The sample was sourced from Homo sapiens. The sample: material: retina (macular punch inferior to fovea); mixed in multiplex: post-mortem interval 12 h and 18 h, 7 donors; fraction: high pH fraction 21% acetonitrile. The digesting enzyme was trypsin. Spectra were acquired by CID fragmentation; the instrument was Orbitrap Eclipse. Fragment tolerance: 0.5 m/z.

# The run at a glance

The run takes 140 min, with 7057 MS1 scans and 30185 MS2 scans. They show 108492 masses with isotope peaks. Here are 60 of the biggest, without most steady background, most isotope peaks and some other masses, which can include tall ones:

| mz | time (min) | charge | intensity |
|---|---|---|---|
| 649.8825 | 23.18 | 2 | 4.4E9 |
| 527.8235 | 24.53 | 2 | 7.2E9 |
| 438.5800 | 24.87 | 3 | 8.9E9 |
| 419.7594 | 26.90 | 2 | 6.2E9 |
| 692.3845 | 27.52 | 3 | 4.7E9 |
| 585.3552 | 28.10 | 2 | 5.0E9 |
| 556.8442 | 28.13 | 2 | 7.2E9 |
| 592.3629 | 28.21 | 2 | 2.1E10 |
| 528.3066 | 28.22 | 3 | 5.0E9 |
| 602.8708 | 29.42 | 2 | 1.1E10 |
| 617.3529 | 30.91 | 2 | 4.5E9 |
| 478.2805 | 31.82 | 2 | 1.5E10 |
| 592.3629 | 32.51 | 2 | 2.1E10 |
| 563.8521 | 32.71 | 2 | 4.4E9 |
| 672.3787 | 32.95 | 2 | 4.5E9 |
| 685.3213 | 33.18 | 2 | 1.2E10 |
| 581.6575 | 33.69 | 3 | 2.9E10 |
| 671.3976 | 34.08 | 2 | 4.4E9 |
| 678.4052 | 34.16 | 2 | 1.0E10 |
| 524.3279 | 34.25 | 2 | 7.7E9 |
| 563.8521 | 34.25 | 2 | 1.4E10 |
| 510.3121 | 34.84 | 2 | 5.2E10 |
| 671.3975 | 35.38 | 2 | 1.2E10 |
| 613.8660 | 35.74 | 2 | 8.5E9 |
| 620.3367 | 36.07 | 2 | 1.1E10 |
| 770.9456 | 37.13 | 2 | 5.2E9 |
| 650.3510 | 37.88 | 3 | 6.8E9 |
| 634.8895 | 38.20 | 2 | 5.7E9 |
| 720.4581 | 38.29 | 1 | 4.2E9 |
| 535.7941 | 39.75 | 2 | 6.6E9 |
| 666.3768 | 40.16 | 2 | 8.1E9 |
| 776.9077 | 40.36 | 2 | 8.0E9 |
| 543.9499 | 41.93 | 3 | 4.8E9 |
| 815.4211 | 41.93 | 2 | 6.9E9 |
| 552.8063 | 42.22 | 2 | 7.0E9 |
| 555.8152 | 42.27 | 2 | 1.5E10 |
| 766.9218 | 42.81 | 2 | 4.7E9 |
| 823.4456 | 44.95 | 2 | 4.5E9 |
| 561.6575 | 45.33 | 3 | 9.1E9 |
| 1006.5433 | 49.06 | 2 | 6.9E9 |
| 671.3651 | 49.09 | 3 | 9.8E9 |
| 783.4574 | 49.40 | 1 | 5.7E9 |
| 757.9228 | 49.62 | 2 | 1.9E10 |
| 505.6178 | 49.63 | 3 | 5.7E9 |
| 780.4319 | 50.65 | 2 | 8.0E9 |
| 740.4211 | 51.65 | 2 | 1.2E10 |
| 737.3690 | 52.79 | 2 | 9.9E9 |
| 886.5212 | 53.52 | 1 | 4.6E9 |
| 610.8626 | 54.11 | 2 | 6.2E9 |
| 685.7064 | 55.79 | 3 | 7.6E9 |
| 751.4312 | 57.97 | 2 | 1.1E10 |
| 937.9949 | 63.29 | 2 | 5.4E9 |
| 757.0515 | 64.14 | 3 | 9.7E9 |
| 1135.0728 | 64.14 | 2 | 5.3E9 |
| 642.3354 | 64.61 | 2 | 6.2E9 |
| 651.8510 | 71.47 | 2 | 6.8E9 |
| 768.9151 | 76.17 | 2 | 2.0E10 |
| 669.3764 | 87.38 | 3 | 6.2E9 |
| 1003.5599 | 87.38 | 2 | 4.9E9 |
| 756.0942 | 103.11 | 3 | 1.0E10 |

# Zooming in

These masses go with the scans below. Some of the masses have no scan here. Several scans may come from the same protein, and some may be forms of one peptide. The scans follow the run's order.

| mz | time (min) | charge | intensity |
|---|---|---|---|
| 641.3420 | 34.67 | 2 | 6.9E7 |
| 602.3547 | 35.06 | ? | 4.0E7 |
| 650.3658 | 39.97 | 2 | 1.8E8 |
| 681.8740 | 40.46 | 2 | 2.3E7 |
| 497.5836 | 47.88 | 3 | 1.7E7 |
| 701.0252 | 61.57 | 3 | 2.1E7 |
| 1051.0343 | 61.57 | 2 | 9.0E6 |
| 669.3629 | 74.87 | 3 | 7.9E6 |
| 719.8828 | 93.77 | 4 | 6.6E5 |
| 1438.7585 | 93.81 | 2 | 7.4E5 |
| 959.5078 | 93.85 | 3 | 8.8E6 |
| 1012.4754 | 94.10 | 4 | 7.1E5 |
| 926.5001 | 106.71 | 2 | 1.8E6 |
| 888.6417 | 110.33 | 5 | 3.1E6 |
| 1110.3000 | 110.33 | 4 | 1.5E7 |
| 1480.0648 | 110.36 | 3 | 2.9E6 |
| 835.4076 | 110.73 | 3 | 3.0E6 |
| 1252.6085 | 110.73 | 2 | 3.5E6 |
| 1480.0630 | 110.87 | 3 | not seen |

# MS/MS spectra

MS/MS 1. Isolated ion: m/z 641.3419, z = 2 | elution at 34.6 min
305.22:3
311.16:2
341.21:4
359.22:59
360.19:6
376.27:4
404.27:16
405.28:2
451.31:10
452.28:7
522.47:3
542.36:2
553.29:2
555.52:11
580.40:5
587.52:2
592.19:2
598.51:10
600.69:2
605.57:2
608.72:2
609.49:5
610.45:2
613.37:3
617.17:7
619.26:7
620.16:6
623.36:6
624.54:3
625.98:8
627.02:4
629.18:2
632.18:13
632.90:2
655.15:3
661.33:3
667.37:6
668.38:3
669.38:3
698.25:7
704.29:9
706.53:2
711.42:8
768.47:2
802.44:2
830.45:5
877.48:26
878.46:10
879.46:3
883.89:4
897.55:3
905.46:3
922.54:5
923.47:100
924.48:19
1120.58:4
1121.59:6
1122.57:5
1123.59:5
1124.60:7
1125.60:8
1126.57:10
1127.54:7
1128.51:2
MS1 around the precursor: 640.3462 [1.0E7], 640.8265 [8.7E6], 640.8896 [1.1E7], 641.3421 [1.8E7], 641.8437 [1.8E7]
First choice: (tmtpro)-FTGTPDPSR (95%)
Protein: Secernin-1 (SCRN1, Q12765)
Matched peaks: y3 359.22, y8 830.45, b4 711.42, b6 923.47, y3-H2O 341.21, b6-H2O 905.46, precursor-H2O 2+ 632.18, y3 isotope 360.19, b6 isotope 924.48

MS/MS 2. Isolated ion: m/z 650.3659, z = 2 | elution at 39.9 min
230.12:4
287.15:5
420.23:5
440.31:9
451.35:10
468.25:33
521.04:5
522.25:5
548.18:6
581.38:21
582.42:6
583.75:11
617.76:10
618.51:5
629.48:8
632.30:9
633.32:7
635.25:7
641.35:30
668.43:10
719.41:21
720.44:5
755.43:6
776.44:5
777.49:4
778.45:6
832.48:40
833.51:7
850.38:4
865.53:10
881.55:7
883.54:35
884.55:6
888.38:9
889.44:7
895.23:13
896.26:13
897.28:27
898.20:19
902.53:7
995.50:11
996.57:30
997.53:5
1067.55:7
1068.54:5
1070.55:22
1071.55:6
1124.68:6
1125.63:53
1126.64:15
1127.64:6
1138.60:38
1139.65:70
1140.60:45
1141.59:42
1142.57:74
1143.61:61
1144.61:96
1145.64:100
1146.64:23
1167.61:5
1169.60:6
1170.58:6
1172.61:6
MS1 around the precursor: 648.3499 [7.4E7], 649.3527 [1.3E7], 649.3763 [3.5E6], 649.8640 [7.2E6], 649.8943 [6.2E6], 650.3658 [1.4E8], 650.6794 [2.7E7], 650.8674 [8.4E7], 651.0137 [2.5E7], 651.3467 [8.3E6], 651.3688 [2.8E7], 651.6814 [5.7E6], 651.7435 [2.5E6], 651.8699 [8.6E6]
First choice: (tmtpro)-YISSQIER (99%)
Protein: U5 small nuclear ribonucleoprotein 200 kDa helicase (SNRNP200, O75643)
Matched peaks: y5 632.30, y6 719.41, y7 832.48, b1 468.25, b2 581.38, b3 668.43, b4 755.43, b5 883.54, b6 996.57, b7 1125.63, y2-NH3 287.15, b5-H2O 865.53, a1 440.31, precursor-H2O 2+ 641.35, b2 isotope 582.42, y6 isotope 720.44, y7 isotope 833.51, b5 isotope 884.55, b6 isotope 997.53, b7 isotope 1126.64

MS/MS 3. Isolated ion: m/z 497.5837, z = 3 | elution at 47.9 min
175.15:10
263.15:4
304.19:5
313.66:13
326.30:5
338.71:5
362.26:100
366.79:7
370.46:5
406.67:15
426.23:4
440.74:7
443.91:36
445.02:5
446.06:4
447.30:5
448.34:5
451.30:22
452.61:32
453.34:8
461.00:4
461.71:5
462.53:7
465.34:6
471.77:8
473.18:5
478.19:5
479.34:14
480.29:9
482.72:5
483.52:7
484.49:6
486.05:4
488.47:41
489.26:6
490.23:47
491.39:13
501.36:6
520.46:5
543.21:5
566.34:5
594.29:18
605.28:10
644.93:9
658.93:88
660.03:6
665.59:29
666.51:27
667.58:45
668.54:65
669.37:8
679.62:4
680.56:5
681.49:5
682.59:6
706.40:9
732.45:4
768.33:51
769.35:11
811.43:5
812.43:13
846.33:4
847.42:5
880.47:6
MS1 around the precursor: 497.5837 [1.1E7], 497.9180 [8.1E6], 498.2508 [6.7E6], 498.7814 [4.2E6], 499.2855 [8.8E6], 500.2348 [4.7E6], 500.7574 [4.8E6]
First choice: (tmtpro)-RFDYDWER (90%)
Protein: Ubiquitin carboxyl-terminal hydrolase 9X (USP9X, Q93008) (or a close relative)
Matched peaks: y1 175.15, y2 304.19, y3 490.23, y4 605.28, y5 768.33, b3 2+ 362.26, b4 2+ 443.91, b5 2+ 501.36, b6 2+ 594.29, b7 2+ 658.93, y3-NH3 473.18, b3-NH3 706.40, y3 isotope 491.39, y5 isotope 769.35

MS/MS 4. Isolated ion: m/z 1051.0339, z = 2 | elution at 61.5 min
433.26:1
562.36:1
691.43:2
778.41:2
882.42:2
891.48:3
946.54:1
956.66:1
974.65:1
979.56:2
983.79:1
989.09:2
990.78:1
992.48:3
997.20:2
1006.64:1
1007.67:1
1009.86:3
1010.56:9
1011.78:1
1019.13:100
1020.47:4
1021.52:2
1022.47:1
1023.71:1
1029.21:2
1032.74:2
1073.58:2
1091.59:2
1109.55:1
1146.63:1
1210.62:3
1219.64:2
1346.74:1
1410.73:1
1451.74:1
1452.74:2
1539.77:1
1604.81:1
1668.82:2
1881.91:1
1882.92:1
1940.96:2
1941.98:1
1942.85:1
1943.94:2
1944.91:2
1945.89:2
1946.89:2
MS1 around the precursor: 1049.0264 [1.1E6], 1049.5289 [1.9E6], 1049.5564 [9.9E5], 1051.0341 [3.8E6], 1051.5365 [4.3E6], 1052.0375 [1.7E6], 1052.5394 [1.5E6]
First choice: (tmtpro)-QEESITVQTMM(ox)NTLR (85%); alternatively (tmtpro)-QEESITVQTM(ox)MNTLR (15%)
The fragments leave the site open.
Protein: Secernin-1 (SCRN1, Q12765)
Matched peaks under the best match: y8 1010.56, y10 1210.62, b3 691.43, b5 891.48, b8 1219.64, b10 1451.74, b7-H2O 1073.58

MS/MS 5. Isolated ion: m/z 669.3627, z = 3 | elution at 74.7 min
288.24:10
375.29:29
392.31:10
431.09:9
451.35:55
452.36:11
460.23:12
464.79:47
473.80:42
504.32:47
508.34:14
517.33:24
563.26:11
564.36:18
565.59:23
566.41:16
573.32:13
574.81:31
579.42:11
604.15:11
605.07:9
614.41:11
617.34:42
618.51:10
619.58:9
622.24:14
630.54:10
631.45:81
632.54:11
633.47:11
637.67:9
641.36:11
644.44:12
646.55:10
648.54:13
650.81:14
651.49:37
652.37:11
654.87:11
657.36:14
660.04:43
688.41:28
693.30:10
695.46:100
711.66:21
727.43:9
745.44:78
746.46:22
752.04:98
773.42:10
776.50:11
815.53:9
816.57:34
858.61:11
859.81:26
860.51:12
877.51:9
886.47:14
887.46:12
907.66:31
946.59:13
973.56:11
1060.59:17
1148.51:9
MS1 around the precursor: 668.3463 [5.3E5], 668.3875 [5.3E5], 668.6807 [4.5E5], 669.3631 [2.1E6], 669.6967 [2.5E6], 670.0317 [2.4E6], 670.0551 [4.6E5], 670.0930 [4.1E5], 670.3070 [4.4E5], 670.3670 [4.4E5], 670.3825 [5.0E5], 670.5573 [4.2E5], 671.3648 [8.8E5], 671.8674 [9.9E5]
First choice: (tmtpro)-SPQESLSDLGAIESLR (99%)
Protein: Syndetin (VPS50, Q96JG6)
Matched peaks: y2 288.24, y3 375.29, y4 504.32, y6 688.41, y7 745.44, y8 858.61, y9 973.56, y10 1060.59, b1 392.31, b6 946.59, b6 2+ 473.80, b8 1148.51, b8 2+ 574.81, b10 2+ 660.04, b12 2+ 752.04, b13 2+ 816.57, y7-H2O 727.43, b10-H2O 2+ 650.81, b15-H2O 2+ 907.66, y5 or b3 617.34, y13 2+ or b11 2+ 695.46

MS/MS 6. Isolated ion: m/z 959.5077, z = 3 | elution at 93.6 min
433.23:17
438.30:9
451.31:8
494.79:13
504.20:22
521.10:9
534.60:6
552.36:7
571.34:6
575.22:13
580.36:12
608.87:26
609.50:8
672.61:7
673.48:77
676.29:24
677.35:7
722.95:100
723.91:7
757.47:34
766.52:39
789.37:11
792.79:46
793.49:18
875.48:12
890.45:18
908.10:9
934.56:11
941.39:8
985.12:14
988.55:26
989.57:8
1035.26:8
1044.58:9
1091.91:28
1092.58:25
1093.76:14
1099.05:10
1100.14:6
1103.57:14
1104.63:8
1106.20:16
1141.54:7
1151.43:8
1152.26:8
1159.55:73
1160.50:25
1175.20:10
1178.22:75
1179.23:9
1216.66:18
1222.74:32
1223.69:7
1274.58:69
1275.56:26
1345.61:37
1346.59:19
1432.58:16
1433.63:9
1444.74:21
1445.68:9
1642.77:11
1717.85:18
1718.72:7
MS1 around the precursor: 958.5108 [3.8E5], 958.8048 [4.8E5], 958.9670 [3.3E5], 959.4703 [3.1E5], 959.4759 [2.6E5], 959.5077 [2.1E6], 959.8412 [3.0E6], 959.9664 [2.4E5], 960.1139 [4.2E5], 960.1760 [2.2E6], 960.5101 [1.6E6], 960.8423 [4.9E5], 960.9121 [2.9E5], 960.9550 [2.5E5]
First choice: (tmtpro)-IQESLIDLEVSADPTATLTAAEER (99%)
Protein: Syndetin (VPS50, Q96JG6)
Matched peaks: y3 433.23, y4 504.20, y5 575.22, y6 676.29, y7 789.37, y8 890.45, y11 1159.55, y11 2+ 580.36, y12 1274.58, y13 1345.61, y13 2+ 673.48, y14 1432.58, y15 2+ 766.52, b5 875.48, b5 2+ 438.30, b6 988.55, b6 2+ 494.79, b7 1103.57, b7 2+ 552.36, b8 1216.66, b8 2+ 608.87, b10 1444.74, b10 2+ 722.95, b13 1717.85, b14 2+ 908.10, b19 2+ 1151.43, b21 2+ 1222.74, y11-H2O 1141.54, y16-H2O 1642.77, b12-H2O 2+ 792.79, b16-H2O 2+ 985.12, b20-H2O 2+ 1178.22, b17 2+ or y10-H2O 1044.58, y6 isotope 677.35, b6 isotope 989.57, b7 isotope 1104.63, y11 isotope 1160.50, y12 isotope 1275.56, y13 isotope 1346.59, y14 isotope 1433.63, b10 isotope 1445.68, b13 isotope 1718.72

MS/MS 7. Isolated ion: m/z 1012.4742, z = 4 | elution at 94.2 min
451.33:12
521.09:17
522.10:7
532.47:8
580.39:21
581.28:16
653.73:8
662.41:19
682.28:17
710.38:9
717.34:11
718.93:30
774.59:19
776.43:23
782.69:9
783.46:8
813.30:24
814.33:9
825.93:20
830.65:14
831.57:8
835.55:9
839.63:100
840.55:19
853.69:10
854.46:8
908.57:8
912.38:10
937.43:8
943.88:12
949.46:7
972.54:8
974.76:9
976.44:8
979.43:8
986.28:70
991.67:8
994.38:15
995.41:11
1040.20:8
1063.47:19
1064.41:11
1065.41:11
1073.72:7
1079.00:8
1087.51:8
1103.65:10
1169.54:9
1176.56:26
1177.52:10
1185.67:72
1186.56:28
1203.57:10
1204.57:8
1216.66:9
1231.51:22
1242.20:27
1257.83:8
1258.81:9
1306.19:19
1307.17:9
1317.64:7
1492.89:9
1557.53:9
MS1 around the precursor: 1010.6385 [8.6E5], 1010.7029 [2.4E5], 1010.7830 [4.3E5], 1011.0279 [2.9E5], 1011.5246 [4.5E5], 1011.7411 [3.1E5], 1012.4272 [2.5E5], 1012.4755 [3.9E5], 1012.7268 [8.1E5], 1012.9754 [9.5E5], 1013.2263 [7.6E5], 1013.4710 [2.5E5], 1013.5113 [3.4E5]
First choice: (tmtpro)-FQPTGNNPYLQLPQEDEEDVQMEQVMTDSGFR (90%)
Protein: Protein GPR108 (GPR108, Q9NPR9)
Matched peaks: y5 581.28, y6 682.28, y7 813.30, y8 912.38, y10 1169.54, y20 2+ 1185.67, y21 2+ 1242.20, y22 2+ 1306.19, y25 2+ 1492.89, b2 580.39, b5 835.55, b6 949.46, b7 1063.47, b7 2+ 532.47, b12 2+ 839.63, b18 2+ 1203.57, y20-H2O 2+ 1176.56, y7 isotope 814.33, b7 isotope 1064.41

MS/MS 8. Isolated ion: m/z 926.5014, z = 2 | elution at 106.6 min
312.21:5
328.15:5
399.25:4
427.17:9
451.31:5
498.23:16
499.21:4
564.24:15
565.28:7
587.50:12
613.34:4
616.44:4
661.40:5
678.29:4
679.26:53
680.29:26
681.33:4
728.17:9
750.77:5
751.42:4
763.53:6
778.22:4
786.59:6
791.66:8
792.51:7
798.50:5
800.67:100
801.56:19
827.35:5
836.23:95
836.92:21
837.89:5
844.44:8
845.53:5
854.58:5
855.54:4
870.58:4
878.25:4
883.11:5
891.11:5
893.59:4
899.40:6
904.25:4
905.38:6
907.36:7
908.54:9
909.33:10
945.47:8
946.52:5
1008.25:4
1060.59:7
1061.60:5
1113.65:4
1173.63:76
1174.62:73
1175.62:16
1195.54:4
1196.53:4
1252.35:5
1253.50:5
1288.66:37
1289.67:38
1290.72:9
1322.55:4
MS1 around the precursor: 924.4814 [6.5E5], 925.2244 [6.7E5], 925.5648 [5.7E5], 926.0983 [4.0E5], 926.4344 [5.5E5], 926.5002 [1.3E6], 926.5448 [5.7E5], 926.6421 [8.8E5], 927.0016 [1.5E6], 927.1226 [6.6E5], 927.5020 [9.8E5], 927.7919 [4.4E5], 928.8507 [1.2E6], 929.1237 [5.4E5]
First choice: (tmtpro)-LVVDLTDIDPDVAY (80%)
Protein: Leukotriene A-4 hydrolase (LTA4H, P09960), if the peptide is right
Matched peaks: y5 564.24, y6 679.26, y8 907.36, b3 616.44, b5 844.44, b6 945.47, b7 1060.59, b8 1173.63, b9 1288.66, y5 isotope 565.28, y6 isotope 680.29, b5 isotope 845.53, b6 isotope 946.52, b7 isotope 1061.60

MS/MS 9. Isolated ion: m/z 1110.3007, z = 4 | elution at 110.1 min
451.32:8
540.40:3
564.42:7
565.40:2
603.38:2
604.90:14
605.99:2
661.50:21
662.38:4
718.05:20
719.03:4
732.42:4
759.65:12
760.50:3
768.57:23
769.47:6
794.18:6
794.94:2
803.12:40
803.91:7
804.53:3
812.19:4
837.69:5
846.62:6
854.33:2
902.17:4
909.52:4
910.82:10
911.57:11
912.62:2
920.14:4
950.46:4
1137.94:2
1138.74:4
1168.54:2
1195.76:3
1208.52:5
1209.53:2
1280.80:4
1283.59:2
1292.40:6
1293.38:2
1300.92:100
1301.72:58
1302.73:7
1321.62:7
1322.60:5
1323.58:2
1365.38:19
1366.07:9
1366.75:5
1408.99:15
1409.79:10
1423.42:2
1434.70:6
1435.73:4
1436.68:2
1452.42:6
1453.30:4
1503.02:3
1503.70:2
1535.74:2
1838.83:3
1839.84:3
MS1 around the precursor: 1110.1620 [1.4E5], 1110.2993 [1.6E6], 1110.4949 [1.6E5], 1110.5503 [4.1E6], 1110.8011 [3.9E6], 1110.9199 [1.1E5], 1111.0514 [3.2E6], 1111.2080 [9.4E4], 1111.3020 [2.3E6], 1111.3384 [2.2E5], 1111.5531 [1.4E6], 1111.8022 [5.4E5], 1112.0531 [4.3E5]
First choice: (tmtpro)-QGLEAM(ox)EEILTSSEPLDPAEVGDLFYDC(cam)VDTEIK(tmtpro) (99%)
Protein: Secernin-1 (SCRN1, Q12765)
Matched peaks: y1 451.32, y2 564.42, y5 909.52, y7 1168.54, y8 1283.59, y12 2+ 911.57, y18 2+ 1195.76, y20 2+ 1300.92, y21 2+ 1365.38, y22 2+ 1408.99, y23 2+ 1452.42, y24 2+ 1503.02, b3 603.38, b4 732.42, b6 950.46, b8 1208.52, b8 2+ 604.90, b9 1321.62, b9 2+ 661.50, b10 1434.70, b10 2+ 718.05, b11 1535.74, b11 2+ 768.57, b14 1838.83, b21 2+ 1280.80, b23 2+ 1366.75, b5 or b12-H2O 2+ 803.12, y2 isotope 565.40, b8 isotope 1209.53, b9 isotope 1322.60, b10 isotope 1435.73, b14 isotope 1839.84

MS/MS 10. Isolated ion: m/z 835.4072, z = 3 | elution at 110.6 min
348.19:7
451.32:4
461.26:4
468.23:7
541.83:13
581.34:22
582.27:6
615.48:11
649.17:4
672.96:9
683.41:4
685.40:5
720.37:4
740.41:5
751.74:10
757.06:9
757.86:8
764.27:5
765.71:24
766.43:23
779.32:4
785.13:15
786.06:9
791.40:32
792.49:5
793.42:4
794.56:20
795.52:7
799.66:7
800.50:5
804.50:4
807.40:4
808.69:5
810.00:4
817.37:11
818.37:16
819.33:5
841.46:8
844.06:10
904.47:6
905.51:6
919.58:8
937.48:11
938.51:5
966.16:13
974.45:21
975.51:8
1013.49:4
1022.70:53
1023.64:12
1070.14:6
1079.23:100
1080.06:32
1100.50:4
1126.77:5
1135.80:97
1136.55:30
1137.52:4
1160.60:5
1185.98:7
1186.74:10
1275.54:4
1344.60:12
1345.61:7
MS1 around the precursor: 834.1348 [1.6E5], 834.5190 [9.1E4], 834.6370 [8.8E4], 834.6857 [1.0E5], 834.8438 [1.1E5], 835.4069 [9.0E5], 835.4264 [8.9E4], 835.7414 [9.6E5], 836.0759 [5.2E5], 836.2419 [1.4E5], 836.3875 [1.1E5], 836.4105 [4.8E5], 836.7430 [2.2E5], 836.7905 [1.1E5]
First choice: (tmtpro)-YLPDGSYEDWGVDELIITD (90%)
Protein: DNA-directed RNA polymerases I, II, and III subunit RPABC2 (POLR2F, P61218)
Matched peaks: y3 348.19, y4 461.26, y7 818.37, y9 974.45, y10 1160.60, y11 1275.54, b1 468.23, b2 581.34, b6 937.48, b7 1100.50, b8 2+ 615.48, b9 1344.60, b9 2+ 672.96, b10 2+ 765.71, b11 2+ 794.56, b12 2+ 844.06, b14 2+ 966.16, b15 2+ 1022.70, b16 2+ 1079.23, b17 2+ 1135.80, b18 2+ 1185.98, y6-H2O 685.40, b10-H2O 2+ 757.06, b15-H2O 2+ 1013.49, b16-H2O 2+ 1070.14, b2 isotope 582.27, y7 isotope 819.33, b6 isotope 938.51, y9 isotope 975.51, b9 isotope 1345.61

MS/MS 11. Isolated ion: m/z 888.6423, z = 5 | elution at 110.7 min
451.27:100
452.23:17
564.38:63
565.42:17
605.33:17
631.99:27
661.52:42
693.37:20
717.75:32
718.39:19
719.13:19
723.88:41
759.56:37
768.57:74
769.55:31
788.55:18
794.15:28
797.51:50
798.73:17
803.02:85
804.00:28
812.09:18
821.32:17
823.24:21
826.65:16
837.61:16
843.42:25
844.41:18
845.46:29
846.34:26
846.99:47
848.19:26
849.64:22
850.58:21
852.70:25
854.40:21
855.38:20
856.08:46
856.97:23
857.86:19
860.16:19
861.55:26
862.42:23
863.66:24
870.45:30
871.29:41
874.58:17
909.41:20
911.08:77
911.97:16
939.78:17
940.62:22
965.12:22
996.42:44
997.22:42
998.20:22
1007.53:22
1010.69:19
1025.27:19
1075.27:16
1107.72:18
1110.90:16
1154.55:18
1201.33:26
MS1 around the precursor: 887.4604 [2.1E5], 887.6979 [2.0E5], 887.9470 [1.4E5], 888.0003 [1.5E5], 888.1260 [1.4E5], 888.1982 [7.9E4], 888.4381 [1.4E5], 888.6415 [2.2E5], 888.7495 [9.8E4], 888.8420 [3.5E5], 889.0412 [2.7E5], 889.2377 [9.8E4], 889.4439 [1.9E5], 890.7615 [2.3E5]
First choice: (tmtpro)-QGLEAM(ox)EEILTSSEPLDPAEVGDLFYDC(cam)VDTEIK(tmtpro) with an M+1 precursor (75%); alternatively (tmtpro)-QGLEAMEEILTSSEP(ox)LDPAEVGDLFYDC(cam)VDTEIK(tmtpro) with an M+1 precursor (5%); alternatively (tmtpro)-QGLEAMEEILTSSEPLDP(ox)AEVGDLFYDC(cam)VDTEIK(tmtpro) with an M+1 precursor (5%)
The fragments leave the site open.
Protein: Secernin-1 (SCRN1, Q12765)
Matched peaks under the best match: y1 451.27, y2 564.38, y3 693.37, y4 794.15, y5 909.41, y9 2+ 723.88, y10 2+ 797.51, y1 isotope 452.23, y2 isotope 565.42

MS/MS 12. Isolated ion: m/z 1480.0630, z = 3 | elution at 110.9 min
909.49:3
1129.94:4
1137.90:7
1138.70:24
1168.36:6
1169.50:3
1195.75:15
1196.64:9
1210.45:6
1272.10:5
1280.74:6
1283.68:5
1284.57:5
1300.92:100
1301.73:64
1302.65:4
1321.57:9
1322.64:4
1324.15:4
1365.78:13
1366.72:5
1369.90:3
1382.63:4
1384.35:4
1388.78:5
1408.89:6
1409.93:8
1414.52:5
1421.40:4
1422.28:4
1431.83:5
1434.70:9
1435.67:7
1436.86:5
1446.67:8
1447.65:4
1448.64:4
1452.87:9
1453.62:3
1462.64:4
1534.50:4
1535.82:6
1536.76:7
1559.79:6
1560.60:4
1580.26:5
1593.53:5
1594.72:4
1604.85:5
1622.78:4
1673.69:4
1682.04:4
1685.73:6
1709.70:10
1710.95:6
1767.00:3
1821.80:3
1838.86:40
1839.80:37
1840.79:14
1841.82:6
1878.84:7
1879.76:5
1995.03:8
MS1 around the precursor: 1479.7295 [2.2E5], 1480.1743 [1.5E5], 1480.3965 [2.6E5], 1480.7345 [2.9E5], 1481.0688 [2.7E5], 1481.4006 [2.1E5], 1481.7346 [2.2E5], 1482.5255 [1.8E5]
The same neutral mass as scan 9, at another charge. Recurring here: scan 9's b10, b11, b14, b21 2+, y5, y8, y18 2+ and y20 2+.
First choice: (tmtpro)-QGLEAM(ox)EEILTSSEPLDPAEVGDLFYDC(cam)VDTEIK(tmtpro) (90%)
Protein: Secernin-1 (SCRN1, Q12765)
Matched peaks: y5 909.49, y8 1283.68, y9 1446.67, y13 1878.84, y18 2+ 1195.75, y20 2+ 1300.92, b9 1321.57, b10 1434.70, b11 1535.82, b12 1622.78, b13 1709.70, b14 1838.86, b21 2+ 1280.74, b12-H2O 1604.85, y8 isotope 1284.57, b9 isotope 1322.64, b10 isotope 1435.67, y9 isotope 1447.65, b11 isotope 1536.76, b14 isotope 1839.80, y13 isotope 1879.76

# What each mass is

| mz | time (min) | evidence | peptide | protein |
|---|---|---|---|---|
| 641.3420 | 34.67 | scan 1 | (tmtpro)-FTGTPDPSR | SCRN1 |
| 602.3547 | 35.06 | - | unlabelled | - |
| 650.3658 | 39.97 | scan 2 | (tmtpro)-YISSQIER | SNRNP200 |
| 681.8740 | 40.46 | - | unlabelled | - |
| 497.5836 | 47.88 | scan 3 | (tmtpro)-RFDYDWER | USP9X (or a close relative) |
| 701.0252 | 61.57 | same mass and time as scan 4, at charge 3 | (tmtpro)-QEESITVQTMM(ox)NTLR (site uncertain) | SCRN1 |
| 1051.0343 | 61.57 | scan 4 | (tmtpro)-QEESITVQTMM(ox)NTLR (site uncertain) | SCRN1 |
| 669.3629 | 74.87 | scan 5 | (tmtpro)-SPQESLSDLGAIESLR | VPS50 |
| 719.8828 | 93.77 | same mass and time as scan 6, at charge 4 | (tmtpro)-IQESLIDLEVSADPTATLTAAEER | VPS50 |
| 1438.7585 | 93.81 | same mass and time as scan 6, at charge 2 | (tmtpro)-IQESLIDLEVSADPTATLTAAEER | VPS50 |
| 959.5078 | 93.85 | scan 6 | (tmtpro)-IQESLIDLEVSADPTATLTAAEER | VPS50 |
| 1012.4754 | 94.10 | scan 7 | (tmtpro)-FQPTGNNPYLQLPQEDEEDVQMEQVMTDSGFR | GPR108 |
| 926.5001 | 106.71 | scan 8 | (tmtpro)-LVVDLTDIDPDVAY (uncertain) | LTA4H, if the peptide is right |
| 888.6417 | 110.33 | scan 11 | (tmtpro)-QGLEAM(ox)EEILTSSEPLDPAEVGDLFYDC(cam)VDTEIK(tmtpro) with an M+1 precursor (site uncertain) | SCRN1 |
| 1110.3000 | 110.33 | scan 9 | (tmtpro)-QGLEAM(ox)EEILTSSEPLDPAEVGDLFYDC(cam)VDTEIK(tmtpro) | SCRN1 |
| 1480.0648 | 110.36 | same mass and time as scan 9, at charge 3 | (tmtpro)-QGLEAM(ox)EEILTSSEPLDPAEVGDLFYDC(cam)VDTEIK(tmtpro) | SCRN1 |
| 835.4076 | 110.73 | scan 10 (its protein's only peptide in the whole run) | (tmtpro)-YLPDGSYEDWGVDELIITD | POLR2F (rests on one peptide) |
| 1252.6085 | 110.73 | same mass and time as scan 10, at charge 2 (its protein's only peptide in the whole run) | (tmtpro)-YLPDGSYEDWGVDELIITD | POLR2F (rests on one peptide) |
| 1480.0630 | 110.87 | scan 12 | (tmtpro)-QGLEAM(ox)EEILTSSEPLDPAEVGDLFYDC(cam)VDTEIK(tmtpro) | SCRN1 |

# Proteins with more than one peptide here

- Scans 1, 4, 9, 11 and 12: 3 peptides of Secernin-1 (SCRN1, Q12765). These scans cover residues 245-259, 294-302 and 378-411 of its 414 residues.
- Scans 5 and 6: 2 peptides of Syndetin (VPS50, Q96JG6). These scans cover residues 15-30 and 679-702 of its 964 residues.